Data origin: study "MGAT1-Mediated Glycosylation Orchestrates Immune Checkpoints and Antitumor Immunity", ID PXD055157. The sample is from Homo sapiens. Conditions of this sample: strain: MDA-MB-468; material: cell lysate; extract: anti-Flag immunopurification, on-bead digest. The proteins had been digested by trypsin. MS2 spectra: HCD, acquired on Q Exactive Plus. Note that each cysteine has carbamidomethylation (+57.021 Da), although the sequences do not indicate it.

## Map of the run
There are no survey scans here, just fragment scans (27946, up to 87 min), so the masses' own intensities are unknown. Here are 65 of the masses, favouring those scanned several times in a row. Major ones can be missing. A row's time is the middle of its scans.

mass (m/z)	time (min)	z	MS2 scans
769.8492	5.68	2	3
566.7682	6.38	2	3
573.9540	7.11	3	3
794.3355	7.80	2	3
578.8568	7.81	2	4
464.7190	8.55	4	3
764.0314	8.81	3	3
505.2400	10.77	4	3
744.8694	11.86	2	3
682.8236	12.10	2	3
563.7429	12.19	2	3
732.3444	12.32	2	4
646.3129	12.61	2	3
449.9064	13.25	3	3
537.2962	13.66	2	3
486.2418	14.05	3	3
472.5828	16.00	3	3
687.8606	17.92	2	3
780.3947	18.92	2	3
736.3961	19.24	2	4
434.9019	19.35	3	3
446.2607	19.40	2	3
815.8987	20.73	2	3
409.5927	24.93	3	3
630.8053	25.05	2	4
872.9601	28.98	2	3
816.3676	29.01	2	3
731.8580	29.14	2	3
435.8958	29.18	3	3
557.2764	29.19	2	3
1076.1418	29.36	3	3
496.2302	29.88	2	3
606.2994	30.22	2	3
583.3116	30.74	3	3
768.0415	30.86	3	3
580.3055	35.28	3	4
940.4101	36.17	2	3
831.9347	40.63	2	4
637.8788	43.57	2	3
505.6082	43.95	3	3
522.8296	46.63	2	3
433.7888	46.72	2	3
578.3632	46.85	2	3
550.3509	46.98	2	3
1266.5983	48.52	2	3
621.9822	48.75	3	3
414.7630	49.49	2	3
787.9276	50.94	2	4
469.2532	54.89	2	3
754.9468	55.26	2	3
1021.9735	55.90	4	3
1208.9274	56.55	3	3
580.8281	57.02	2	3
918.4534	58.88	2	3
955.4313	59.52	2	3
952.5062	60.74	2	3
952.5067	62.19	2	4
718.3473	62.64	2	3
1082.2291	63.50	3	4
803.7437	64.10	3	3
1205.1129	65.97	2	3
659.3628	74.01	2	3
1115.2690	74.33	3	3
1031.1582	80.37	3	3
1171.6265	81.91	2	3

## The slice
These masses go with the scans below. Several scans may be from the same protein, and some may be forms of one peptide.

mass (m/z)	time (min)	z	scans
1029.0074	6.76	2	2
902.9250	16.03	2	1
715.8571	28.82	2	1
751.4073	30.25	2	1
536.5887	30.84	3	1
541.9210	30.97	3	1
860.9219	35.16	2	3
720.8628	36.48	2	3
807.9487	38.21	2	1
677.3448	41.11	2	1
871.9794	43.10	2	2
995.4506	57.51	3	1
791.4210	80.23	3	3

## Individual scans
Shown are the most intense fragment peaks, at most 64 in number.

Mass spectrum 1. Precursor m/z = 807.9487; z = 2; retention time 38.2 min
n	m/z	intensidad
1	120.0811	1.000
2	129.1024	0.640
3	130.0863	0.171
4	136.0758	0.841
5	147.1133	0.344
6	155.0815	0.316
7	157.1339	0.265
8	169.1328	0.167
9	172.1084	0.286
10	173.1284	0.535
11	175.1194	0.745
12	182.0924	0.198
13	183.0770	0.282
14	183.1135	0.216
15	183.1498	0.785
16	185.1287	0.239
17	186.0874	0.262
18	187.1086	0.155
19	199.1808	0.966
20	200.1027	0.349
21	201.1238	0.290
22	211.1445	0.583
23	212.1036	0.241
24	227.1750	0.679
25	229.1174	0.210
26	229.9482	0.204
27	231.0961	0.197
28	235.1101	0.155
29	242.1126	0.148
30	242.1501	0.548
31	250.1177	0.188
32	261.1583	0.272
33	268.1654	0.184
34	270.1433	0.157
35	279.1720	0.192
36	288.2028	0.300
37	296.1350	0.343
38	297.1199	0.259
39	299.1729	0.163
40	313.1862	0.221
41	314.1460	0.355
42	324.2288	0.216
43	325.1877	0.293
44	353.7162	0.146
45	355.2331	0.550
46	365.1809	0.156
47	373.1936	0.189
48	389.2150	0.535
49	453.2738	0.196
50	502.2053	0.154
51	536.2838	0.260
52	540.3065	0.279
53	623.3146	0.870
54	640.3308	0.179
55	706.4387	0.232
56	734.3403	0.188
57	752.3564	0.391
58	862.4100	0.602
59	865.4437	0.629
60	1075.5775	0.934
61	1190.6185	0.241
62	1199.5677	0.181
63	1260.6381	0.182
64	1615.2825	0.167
Best hit: LLQANPILESFGNAK (confident)
Source protein: Myosin-10 (MYH10, P35580)
Interpreted peaks:
imm(F) 120.0811
y(1)-H2O 129.1024
y(1)-NH3 130.0863
y(1) 147.1133
a(2) 199.1808
y(2)-NH3 201.1238
b(2) 227.1750
internal LQA 313.1862
internal QAN 314.1460
internal PIL 324.2288
internal NPI 325.1877
b(3) 355.2331
y(4) 389.2150
internal PILE 453.2738
y(5) 536.2838
b(5) 540.3065
y(6) 623.3146
y(7)-H2O 734.3403
y(7) 752.3564
y(8) 865.4437
y(10) 1075.5775

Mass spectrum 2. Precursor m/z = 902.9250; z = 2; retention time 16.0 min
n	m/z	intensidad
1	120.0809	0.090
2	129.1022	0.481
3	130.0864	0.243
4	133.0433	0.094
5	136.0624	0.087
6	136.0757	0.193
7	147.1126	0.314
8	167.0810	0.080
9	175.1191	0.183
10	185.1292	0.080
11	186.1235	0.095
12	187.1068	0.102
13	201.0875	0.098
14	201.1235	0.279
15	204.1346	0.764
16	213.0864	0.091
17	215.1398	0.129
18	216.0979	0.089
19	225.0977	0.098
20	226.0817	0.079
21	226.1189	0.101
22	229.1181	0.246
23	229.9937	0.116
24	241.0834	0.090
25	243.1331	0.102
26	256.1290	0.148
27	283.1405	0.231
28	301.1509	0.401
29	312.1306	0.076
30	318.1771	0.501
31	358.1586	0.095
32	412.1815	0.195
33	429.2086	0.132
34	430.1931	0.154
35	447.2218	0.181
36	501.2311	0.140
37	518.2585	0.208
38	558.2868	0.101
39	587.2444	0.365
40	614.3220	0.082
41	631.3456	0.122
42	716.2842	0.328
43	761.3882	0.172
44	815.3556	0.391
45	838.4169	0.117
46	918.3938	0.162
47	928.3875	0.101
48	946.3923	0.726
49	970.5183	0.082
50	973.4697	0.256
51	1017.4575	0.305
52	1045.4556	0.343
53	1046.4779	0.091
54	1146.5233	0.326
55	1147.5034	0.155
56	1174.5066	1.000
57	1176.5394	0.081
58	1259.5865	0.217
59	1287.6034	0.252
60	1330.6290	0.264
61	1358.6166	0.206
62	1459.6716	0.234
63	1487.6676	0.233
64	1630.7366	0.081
Best hit: EERGDEVMVELAENGK (confident)
Source protein: Myosin-10 (MYH10, P35580)
Interpreted peaks:
y(1)-H2O 129.1022
y(1)-NH3 130.0864
y(1) 147.1126
internal LA 185.1292
y(2)-H2O 186.1235
y(2)-NH3 187.1068
internal AE 201.0875
internal EV-CO 201.1235
y(2) 204.1346
internal EL-CO 215.1398
internal EV 229.1181
b(2)-H2O 241.0834
internal EL 243.1331
y(3)-NH3 301.1509
y(3) 318.1771
y(4)-H2O 429.2086
y(4)-NH3 430.1931
y(4) 447.2218
y(5)-NH3 501.2311
y(5) 518.2585
b(5) 587.2444
y(6)-NH3 614.3220
y(6) 631.3456
b(6) 716.2842
b(7) 815.3556
y(15)^2 838.4169
a(8) 918.3938
b(8)-H2O 928.3875
b(8) 946.3923
y(9)-NH3 973.4697
b(9) 1045.4556
b(10) 1174.5066
b(11) 1287.6034
a(12) 1330.6290
b(12) 1358.6166
a(13) 1459.6716
b(13) 1487.6676

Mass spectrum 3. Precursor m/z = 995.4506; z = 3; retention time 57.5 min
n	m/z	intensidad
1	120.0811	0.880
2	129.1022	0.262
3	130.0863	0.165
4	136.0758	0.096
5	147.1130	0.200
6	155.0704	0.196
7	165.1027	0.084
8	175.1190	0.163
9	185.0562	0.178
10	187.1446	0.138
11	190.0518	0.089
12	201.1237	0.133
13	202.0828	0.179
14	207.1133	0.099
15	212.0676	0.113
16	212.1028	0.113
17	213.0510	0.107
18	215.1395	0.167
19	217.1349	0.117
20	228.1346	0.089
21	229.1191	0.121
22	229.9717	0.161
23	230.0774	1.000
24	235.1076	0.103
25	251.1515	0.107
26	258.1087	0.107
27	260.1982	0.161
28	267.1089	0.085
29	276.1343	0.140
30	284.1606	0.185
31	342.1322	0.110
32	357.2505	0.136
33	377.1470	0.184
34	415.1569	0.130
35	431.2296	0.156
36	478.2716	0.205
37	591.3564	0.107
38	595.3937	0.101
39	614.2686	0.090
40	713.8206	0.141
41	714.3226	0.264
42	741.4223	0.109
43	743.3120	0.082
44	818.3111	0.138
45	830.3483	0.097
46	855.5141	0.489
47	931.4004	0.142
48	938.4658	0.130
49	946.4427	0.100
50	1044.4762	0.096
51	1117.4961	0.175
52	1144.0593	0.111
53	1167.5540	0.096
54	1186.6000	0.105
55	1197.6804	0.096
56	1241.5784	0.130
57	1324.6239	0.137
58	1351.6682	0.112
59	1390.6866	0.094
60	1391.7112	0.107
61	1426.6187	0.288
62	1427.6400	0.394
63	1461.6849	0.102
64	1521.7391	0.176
Best hit: DNFQETM[+15.9949]EAMHIMGFSHEEILSMLK (tentative); alternatively DNFQETMEAM[+15.9949]HIMGFSHEEILSMLK (doubtful)
Localization is not certain.
Source protein: Myosin-10 (MYH10, P35580)
Interpreted peaks for the first candidate:
imm(F) 120.0811
y(1)-H2O 129.1022
y(1)-NH3 130.0863
y(1) 147.1130
a(2) 202.0828
b(2)-H2O 212.0676
b(2)-NH3 213.0510
b(2) 230.0774
y(2) 260.1982
b(3) 377.1470
y(4) 478.2716
y(5) 591.3564
y(20)-NH3^2 1167.5540
y(10) 1186.6000
y(12) 1390.6866
y(24)-NH3^2 1426.6187
y(13) 1521.7391

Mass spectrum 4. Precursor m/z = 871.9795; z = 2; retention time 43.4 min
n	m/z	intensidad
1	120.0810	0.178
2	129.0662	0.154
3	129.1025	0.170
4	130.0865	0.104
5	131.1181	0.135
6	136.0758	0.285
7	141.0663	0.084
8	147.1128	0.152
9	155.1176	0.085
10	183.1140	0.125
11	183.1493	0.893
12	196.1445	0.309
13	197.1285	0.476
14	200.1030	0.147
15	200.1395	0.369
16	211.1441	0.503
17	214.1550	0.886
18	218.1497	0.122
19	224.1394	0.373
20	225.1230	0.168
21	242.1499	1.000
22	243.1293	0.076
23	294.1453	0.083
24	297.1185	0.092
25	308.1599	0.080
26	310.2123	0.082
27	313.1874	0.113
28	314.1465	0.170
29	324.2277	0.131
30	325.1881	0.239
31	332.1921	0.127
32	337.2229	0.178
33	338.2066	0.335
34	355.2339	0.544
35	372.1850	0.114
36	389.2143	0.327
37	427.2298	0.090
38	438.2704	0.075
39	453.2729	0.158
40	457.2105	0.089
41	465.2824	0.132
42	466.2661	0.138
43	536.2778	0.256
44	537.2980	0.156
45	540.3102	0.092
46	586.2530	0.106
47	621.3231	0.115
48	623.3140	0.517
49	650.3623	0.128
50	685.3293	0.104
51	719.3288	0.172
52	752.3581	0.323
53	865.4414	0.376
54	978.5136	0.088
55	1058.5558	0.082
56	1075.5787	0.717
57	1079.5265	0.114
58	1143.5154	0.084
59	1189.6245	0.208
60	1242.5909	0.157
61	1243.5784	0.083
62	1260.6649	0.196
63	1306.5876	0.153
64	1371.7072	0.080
Against scan 1, this peptide measures about 128.06 Da heavier. The peaks in common include scan 1's y(1), y(4), y(5), y(6), y(7), y(8) and y(10). Shifted by that mass: scan 1's b(2) to 355.2339 (b(3) here).
Best hit: QLLQANPILESFGNAK (confident)
Source protein: Myosin-10 (MYH10, P35580)
Interpreted peaks:
imm(F) 120.0810
y(1)-H2O 129.1025
y(1)-NH3 130.0865
y(1) 147.1128
internal PI-CO 183.1493
internal QA 200.1030
y(2)-H2O 200.1395
internal PI 211.1441
a(2) 214.1550
y(2) 218.1497
b(2)-H2O 224.1394
b(2)-NH3 225.1230
b(2) 242.1499
internal LQA 313.1874
internal QAN 314.1465
internal PIL 324.2277
internal NPI 325.1881
y(3) 332.1921
b(3)-H2O 337.2229
b(3)-NH3 338.2066
b(3) 355.2339
y(4)-NH3 372.1850
y(4) 389.2143
internal LQAN 427.2298
internal NPIL 438.2704
internal PILE 453.2729
b(4)-H2O 465.2824
b(4)-NH3 466.2661
y(5) 536.2778
b(5)-NH3 537.2980
y(6) 623.3140
b(6)-H2O 650.3623
y(7) 752.3581
y(8) 865.4414
y(10)-NH3 1058.5558
y(10) 1075.5787
y(11) 1189.6245
y(12) 1260.6649

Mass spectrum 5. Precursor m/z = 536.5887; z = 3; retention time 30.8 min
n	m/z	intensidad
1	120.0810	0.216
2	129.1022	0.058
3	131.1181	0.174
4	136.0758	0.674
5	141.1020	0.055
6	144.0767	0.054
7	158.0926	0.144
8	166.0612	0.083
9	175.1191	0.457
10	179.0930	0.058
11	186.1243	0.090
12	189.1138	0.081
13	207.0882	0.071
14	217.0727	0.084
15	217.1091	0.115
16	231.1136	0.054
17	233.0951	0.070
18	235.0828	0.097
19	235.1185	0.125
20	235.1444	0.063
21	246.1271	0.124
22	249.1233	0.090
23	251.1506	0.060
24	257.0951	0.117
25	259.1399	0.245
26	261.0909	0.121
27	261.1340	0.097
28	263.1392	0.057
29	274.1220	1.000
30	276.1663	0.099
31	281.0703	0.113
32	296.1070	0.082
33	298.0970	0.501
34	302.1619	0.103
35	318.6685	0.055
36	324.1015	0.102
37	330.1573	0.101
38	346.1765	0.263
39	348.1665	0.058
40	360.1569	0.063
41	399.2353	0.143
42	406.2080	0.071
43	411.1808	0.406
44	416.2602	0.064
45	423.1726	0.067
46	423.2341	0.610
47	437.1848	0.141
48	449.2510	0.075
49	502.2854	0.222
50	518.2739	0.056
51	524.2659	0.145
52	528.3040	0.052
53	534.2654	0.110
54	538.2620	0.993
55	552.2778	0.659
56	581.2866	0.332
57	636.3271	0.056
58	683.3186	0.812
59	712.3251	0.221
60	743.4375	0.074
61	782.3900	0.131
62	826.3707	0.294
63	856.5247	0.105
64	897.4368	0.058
Best hit: CHLLGMNVMEFTR (confident)
Source protein: Myosin-10 (MYH10, P35580)
Interpreted peaks:
imm(F) 120.0810
y(1)-NH3 158.0926
y(1) 175.1191
internal FT-H2O 231.1136
internal ME-CO 233.0951
internal FT 249.1233
internal HL 251.1506
y(2)-NH3 259.1399
internal ME 261.0909
y(2) 276.1663
b(2) 298.0970
internal VME 360.1569
y(3)-NH3 406.2080
b(3) 411.1808
y(3) 423.2341
b(4) 524.2659
y(4)-H2O 534.2654
y(4) 552.2778
b(5) 581.2866
y(5) 683.3186
b(6) 712.3251
y(6) 782.3900
b(7) 826.3707

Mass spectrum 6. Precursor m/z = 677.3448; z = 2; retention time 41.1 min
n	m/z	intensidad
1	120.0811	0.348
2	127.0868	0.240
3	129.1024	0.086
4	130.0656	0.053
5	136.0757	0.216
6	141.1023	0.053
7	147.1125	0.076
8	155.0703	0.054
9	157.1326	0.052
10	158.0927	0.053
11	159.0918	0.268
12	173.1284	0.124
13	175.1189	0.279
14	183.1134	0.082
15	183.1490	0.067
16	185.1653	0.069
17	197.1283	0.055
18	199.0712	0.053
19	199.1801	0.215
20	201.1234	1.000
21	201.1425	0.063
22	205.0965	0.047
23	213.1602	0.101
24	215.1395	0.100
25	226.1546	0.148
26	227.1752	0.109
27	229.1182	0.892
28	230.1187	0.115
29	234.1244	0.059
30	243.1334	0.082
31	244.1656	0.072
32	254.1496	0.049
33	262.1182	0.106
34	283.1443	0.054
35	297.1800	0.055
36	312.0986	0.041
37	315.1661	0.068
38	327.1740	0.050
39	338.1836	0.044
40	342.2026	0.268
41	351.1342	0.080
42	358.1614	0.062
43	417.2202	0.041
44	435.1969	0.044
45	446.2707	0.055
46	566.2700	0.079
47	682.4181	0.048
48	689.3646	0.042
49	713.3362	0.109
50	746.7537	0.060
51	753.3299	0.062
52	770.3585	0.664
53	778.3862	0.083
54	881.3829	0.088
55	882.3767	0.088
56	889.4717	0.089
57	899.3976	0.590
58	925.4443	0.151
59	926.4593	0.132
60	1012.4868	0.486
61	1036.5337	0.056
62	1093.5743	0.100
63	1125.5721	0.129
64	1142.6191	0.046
Best hit: DLLLEGFNNYR (confident)
Source protein: Myosin-10 (MYH10, P35580)
Interpreted peaks:
imm(F) 120.0811
imm(Y) 136.0757
y(1)-NH3 158.0927
y(1) 175.1189
internal LL-CO 199.1801
a(2) 201.1234
internal GF 205.0965
internal LE-CO 215.1395
internal LL 227.1752
b(2) 229.1182
internal FN-CO 234.1244
internal LE 243.1334
internal FN 262.1182
y(2) 338.1836
b(3) 342.2026
y(3)-NH3 435.1969
y(4) 566.2700
y(5) 713.3362
y(6)-NH3 753.3299
y(6) 770.3585
y(7)-H2O 881.3829
y(7)-NH3 882.3767
y(7) 899.3976
y(8) 1012.4868
y(9) 1125.5721

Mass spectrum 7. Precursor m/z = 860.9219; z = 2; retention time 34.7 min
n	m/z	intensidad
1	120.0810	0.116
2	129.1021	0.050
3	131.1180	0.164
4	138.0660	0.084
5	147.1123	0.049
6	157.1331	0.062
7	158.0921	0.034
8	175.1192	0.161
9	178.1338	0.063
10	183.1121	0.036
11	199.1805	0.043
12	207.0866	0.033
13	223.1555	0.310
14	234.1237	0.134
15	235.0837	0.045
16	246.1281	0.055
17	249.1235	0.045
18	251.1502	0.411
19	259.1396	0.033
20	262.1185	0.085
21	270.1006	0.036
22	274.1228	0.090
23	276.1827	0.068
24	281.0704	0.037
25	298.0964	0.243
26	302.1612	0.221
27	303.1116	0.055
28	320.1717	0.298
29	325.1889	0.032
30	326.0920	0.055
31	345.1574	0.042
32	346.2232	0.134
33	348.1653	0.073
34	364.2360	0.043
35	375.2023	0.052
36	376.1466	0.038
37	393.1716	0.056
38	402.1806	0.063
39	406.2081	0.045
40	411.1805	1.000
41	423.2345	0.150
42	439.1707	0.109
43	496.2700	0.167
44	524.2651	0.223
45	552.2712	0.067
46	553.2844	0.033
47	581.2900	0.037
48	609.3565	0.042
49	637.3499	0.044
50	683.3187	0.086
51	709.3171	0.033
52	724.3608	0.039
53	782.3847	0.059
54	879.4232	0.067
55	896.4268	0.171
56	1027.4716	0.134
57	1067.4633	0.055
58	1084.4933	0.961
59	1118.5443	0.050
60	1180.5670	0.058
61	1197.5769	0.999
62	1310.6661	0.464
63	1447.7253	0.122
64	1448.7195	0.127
Relative to scan 5, the neutral mass is about 113.08 Da heavier. The peaks in common include that scan's y(1), y(3), y(4), y(5) and y(6). Moved by the same mass: that scan's b(2) to 411.1805 (b(3) here), b(3) to 524.2651 (b(4) here), b(4) to 637.3499 (b(5) here).
Best hit: LCHLLGMNVMEFTR (confident)
Source protein: Myosin-10 (MYH10, P35580)
Interpreted peaks:
imm(F) 120.0810
y(1)-NH3 158.0921
y(1) 175.1192
internal HL-CO 223.1555
a(2) 246.1281
internal FT 249.1235
internal HL 251.1502
y(2)-NH3 259.1396
internal CH-CO 270.1006
b(2) 274.1228
internal CH 298.0964
internal GMN 303.1116
internal MNV 345.1574
internal HLL 364.2360
b(3)-H2O 393.1716
internal GMNV 402.1806
y(3)-NH3 406.2081
b(3) 411.1805
y(3) 423.2345
a(4) 496.2700
b(4) 524.2651
y(4) 552.2712
a(5) 609.3565
b(5) 637.3499
y(5) 683.3187
y(12)^2 724.3608
y(6) 782.3847
y(7) 896.4268
y(8) 1027.4716
y(9)-NH3 1067.4633
y(9) 1084.4933
y(10) 1197.5769
y(11) 1310.6661
y(12) 1447.7253
y(12) isotope 1448.7195

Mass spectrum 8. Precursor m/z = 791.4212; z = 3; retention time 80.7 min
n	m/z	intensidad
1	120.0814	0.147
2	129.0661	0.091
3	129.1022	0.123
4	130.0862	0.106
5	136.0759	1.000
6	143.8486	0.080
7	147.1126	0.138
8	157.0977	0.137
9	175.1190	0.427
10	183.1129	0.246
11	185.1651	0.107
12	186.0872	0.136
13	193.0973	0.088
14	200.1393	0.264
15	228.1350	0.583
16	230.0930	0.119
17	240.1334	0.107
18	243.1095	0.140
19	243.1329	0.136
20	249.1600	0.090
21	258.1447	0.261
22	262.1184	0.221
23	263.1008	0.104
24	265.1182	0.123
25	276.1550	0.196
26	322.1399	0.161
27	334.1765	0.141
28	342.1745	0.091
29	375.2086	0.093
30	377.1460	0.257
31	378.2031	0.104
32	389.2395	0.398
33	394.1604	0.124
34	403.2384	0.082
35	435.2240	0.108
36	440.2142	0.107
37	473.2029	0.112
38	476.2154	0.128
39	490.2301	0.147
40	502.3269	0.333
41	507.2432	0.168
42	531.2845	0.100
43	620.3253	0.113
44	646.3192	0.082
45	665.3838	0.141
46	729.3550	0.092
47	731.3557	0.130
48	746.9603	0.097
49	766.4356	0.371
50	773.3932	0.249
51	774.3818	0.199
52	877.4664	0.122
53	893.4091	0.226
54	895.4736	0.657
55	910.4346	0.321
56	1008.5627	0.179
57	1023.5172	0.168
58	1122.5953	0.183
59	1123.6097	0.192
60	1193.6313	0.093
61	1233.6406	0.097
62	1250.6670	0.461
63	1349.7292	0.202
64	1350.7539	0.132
Best hit: INFDVTGYIVGANIETYLLEK (confident)
Source protein: Myosin-10 (MYH10, P35580) (or a close relative)
Interpreted peaks:
imm(F) 120.0814
internal GA 129.0661
y(1)-H2O 129.1022
y(1)-NH3 130.0862
imm(Y) 136.0759
y(1) 147.1126
internal VG 157.0977
internal AN 186.0872
a(2) 200.1393
b(2) 228.1350
internal GAN 243.1095
internal IE 243.1329
y(2)-H2O 258.1447
internal NF 262.1184
internal FD 263.1008
internal TY 265.1182
y(2) 276.1550
internal TGY 322.1399
internal GYI 334.1765
b(3) 375.2086
internal NFD 377.1460
internal TYL 378.2031
y(3) 389.2395
internal ETY 394.1604
internal TGYI 435.2240
b(4)-NH3 473.2029
internal NFDV 476.2154
b(4) 490.2301
y(4) 502.3269
internal IETY 507.2432
y(5) 665.3838
b(7)-H2O 729.3550
y(6) 766.4356
y(7)-H2O 877.4664
b(8)-NH3 893.4091
y(7) 895.4736
b(8) 910.4346
y(8) 1008.5627
b(9) 1023.5172
b(10) 1122.5953
y(10) 1193.6313
y(11)-NH3 1233.6406
y(11) 1250.6670
y(12) 1349.7292

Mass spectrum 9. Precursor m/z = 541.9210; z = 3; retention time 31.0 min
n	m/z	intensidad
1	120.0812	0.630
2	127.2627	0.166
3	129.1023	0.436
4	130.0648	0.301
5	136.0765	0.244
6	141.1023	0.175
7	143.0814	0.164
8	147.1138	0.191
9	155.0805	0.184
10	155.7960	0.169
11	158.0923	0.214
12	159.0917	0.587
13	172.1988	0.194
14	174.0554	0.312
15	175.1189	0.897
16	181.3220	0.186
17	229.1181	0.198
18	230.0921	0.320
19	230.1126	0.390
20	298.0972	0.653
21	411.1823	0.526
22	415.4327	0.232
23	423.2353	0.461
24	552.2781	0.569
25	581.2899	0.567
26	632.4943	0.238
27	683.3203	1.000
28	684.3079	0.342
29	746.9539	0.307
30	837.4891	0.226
Compared with scan 5, this peptide measures about 16.00 Da heavier. Recurring here: scan 5's b(2), b(3), b(5), y(1), y(3), y(4) and y(5).
Best hit: CHLLGM[+15.9949]NVMEFTR (confident)
Source protein: Myosin-10 (MYH10, P35580)
Interpreted peaks:
imm(F) 120.0812
y(1)-NH3 158.0923
y(1) 175.1189
b(2) 298.0972
b(3) 411.1823
y(3) 423.2353
y(4) 552.2781
b(5) 581.2899
y(5) 683.3203

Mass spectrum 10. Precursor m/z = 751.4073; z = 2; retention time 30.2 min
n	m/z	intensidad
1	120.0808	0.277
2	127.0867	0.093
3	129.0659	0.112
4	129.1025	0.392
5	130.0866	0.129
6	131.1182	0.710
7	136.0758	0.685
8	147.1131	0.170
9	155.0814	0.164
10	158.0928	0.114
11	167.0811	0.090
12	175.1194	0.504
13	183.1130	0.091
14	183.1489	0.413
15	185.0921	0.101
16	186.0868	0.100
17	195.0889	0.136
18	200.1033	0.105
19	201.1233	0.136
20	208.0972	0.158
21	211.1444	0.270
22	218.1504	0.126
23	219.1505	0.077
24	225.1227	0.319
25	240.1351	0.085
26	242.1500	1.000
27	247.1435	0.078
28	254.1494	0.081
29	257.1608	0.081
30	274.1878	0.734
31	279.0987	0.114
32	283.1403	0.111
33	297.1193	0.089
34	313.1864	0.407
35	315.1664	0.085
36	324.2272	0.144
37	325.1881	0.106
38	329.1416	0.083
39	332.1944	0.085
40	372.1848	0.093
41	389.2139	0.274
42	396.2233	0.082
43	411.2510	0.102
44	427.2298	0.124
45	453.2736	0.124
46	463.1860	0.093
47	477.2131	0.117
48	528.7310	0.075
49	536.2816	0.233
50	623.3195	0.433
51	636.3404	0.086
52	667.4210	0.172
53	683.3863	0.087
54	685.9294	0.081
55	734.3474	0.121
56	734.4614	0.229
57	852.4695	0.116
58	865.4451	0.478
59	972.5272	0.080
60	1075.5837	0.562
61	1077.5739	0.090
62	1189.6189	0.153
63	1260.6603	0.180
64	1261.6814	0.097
Compared with scan 1, this peptide measures about 113.08 Da lighter. The peaks in common include that scan's y(1), y(4), y(5), y(6), y(8) and y(10). Moved by the same mass: that scan's b(3) to 242.1500 (b(2) here), b(5) to 427.2298 (b(4) here).
Best hit: LQANPILESFGNAK (confident)
Source protein: Myosin-10 (MYH10, P35580)
Interpreted peaks:
imm(F) 120.0808
y(1)-H2O 129.1025
y(1)-NH3 130.0866
y(1) 147.1131
internal AN-CO 158.0928
internal PI-CO 183.1489
internal AN 186.0868
internal QA 200.1033
y(2)-NH3 201.1233
internal PI 211.1444
y(2) 218.1504
b(2)-NH3 225.1227
b(2) 242.1500
internal ANP 283.1403
b(3) 313.1864
y(3)-NH3 315.1664
internal PIL 324.2272
internal NPI 325.1881
y(3) 332.1944
y(4)-NH3 372.1848
y(4) 389.2139
internal ANPI 396.2233
b(4) 427.2298
internal PILE 453.2736
y(5) 536.2816
y(6) 623.3195
y(7)-H2O 734.3474
y(8) 865.4451
y(10) 1075.5837
y(11) 1189.6189
y(12) 1260.6603

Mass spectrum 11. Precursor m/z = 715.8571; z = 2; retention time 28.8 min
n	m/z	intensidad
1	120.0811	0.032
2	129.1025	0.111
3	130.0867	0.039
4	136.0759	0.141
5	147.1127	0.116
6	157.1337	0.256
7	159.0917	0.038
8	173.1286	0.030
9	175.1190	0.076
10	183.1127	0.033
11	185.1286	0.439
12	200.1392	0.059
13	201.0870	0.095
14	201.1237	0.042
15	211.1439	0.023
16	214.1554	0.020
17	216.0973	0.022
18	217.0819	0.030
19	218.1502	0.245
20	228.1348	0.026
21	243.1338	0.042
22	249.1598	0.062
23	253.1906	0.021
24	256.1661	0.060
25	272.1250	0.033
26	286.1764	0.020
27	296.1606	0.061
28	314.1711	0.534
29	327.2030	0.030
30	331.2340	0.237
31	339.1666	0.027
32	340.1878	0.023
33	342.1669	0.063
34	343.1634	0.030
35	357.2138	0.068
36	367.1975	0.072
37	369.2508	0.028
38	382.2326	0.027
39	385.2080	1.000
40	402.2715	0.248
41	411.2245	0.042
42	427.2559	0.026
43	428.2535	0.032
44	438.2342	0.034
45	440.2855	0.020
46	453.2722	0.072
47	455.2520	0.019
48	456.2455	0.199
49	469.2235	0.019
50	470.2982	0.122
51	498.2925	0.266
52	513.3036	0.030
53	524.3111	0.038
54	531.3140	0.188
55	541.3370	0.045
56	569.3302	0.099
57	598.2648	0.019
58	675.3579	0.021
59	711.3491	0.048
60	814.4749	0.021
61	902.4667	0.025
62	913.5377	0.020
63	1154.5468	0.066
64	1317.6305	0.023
Best hit: IYSENIIEMYR (leaning)
Source protein: Myosin-10 (MYH10, P35580), if the peptide is right
Interpreted peaks:
imm(Y) 136.0759
y(1) 175.1190
a(2) 249.1598
y(3) 469.2235
y(4) 598.2648
y(5) 711.3491
y(9) 1154.5468

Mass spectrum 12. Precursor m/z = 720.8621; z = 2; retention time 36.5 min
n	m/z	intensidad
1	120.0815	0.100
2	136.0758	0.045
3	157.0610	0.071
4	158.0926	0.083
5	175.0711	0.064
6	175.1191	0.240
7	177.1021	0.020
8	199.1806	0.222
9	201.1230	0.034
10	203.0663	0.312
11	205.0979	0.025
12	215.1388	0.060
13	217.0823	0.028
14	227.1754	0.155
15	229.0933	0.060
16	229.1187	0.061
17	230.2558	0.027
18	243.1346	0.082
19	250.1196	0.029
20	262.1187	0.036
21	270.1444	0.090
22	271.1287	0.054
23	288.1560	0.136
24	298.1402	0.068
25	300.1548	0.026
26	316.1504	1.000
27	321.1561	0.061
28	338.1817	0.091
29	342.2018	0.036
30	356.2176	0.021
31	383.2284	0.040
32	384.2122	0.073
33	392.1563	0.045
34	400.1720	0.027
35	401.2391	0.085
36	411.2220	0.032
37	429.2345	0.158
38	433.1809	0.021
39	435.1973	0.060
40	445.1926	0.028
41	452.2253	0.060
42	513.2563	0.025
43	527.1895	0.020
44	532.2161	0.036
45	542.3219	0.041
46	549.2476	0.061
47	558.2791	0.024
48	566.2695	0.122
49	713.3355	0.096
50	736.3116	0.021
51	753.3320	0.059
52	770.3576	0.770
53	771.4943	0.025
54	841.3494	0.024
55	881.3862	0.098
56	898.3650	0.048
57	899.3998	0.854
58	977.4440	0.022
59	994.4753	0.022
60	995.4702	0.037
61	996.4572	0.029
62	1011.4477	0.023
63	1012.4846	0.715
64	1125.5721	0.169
Relative to scan 6, this peptide measures about 87.03 Da heavier. The peaks in common include scan 6's y(1), y(2), y(4), y(5), y(6), y(7), y(8) and y(9). Shifted by that mass: that scan's b(2) to 316.1504 (b(3) here), b(3) to 429.2345 (b(4) here).
Best hit: SDLLLEGFNNYR (confident)
Source protein: Myosin-10 (MYH10, P35580)
Interpreted peaks:
imm(F) 120.0815
imm(Y) 136.0758
y(1)-NH3 158.0926
a(2) 175.0711
y(1) 175.1191
internal GF-CO 177.1021
internal LL-CO 199.1806
internal DL-CO 201.1230
b(2) 203.0663
internal GF 205.0979
internal LE-CO 215.1388
internal LL 227.1754
internal NN 229.0933
internal DL 229.1187
internal LE 243.1346
internal FN 262.1187
a(3) 288.1560
b(3)-H2O 298.1402
internal LEG 300.1548
b(3) 316.1504
y(2)-NH3 321.1561
y(2) 338.1817
internal DLL 342.2018
internal LLE 356.2176
internal NNY 392.1563
a(4) 401.2391
b(4)-H2O 411.2220
b(4) 429.2345
internal GFNN 433.1809
y(3)-NH3 435.1973
y(3) 452.2253
b(5) 542.3219
y(4)-NH3 549.2476
y(4) 566.2695
y(5) 713.3355
y(6)-NH3 753.3320
y(6) 770.3576
y(7)-H2O 881.3862
y(7) 899.3998
y(8)-H2O 994.4753
y(8) 1012.4846
y(9) 1125.5721

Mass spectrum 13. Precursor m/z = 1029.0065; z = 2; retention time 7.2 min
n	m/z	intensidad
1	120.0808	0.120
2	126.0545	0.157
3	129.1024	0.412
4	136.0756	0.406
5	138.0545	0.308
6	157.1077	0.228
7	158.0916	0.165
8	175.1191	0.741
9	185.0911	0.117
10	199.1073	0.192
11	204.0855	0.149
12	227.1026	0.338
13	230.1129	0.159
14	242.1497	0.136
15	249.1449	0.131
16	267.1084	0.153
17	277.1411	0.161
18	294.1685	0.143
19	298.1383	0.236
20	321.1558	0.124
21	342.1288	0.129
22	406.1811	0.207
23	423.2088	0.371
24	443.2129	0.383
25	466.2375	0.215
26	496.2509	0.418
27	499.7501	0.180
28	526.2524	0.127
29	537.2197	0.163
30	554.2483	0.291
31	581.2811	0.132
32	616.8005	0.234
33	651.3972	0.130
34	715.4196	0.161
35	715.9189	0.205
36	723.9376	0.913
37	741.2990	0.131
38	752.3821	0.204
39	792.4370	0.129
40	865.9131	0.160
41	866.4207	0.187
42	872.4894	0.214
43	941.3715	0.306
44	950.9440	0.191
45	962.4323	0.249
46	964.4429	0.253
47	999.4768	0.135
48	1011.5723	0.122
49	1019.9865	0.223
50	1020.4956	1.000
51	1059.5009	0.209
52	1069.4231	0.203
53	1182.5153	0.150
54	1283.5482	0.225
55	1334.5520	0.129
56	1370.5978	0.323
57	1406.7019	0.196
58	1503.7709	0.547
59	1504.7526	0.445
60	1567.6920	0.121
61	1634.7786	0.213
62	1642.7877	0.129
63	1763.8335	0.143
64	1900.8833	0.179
Best hit: RHEMPPHIYAISESAYR (confident)
Source protein: Myosin-10 (MYH10, P35580)
Interpreted peaks:
imm(Y) 136.0756
y(1)-H2O 157.1077
y(1)-NH3 158.0916
y(1) 175.1191
internal HE 267.1084
b(2)-NH3 277.1411
b(2) 294.1685
y(2)-NH3 321.1558
b(3)-NH3 406.1811
b(3) 423.2088
y(4) 496.2509
b(8)^2 499.7501
a(4) 526.2524
b(4)-NH3 537.2197
b(4) 554.2483
b(9)^2 581.2811
b(10)^2 616.8005
y(13)^2 752.3821
y(16)^2 950.9440
parent-H2O^2 1019.9865
parent-NH3^2 1020.4956
y(9) 1059.5009
y(12) 1406.7019
y(13) 1503.7709
y(14) 1634.7786
y(15) 1763.8335
y(16) 1900.8833

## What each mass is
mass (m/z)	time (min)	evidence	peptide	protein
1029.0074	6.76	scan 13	RHEMPPHIYAISESAYR	MYH10
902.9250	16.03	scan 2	EERGDEVMVELAENGK	MYH10
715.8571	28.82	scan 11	IYSENIIEMYR (uncertain)	MYH10, if the peptide is right
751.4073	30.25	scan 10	LQANPILESFGNAK	MYH10
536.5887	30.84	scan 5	CHLLGMNVMEFTR	MYH10
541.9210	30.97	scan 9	CHLLGM[+15.9949]NVMEFTR	MYH10
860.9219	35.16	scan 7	LCHLLGMNVMEFTR	MYH10
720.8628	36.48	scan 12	SDLLLEGFNNYR	MYH10
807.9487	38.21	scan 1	LLQANPILESFGNAK	MYH10
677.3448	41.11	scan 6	DLLLEGFNNYR	MYH10
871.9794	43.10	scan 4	QLLQANPILESFGNAK	MYH10
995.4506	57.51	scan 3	DNFQETM[+15.9949]EAMHIMGFSHEEILSMLK (site uncertain)	MYH10
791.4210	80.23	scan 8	INFDVTGYIVGANIETYLLEK	MYH10 (or a close relative)

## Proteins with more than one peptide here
- Scans 1, 2, 3, 4, 5, 6, 7, 8, 9, 10, 12 and 13: 11 peptides of Myosin-10 (MYH10, P35580). These scans cover residues 52-67, 147-163, 217-232, 248-268, 297-308, 324-348 and 381-394 of its 1976 residues. 1 of the peptides could also come from a close relative. Scan 11 may belong here too.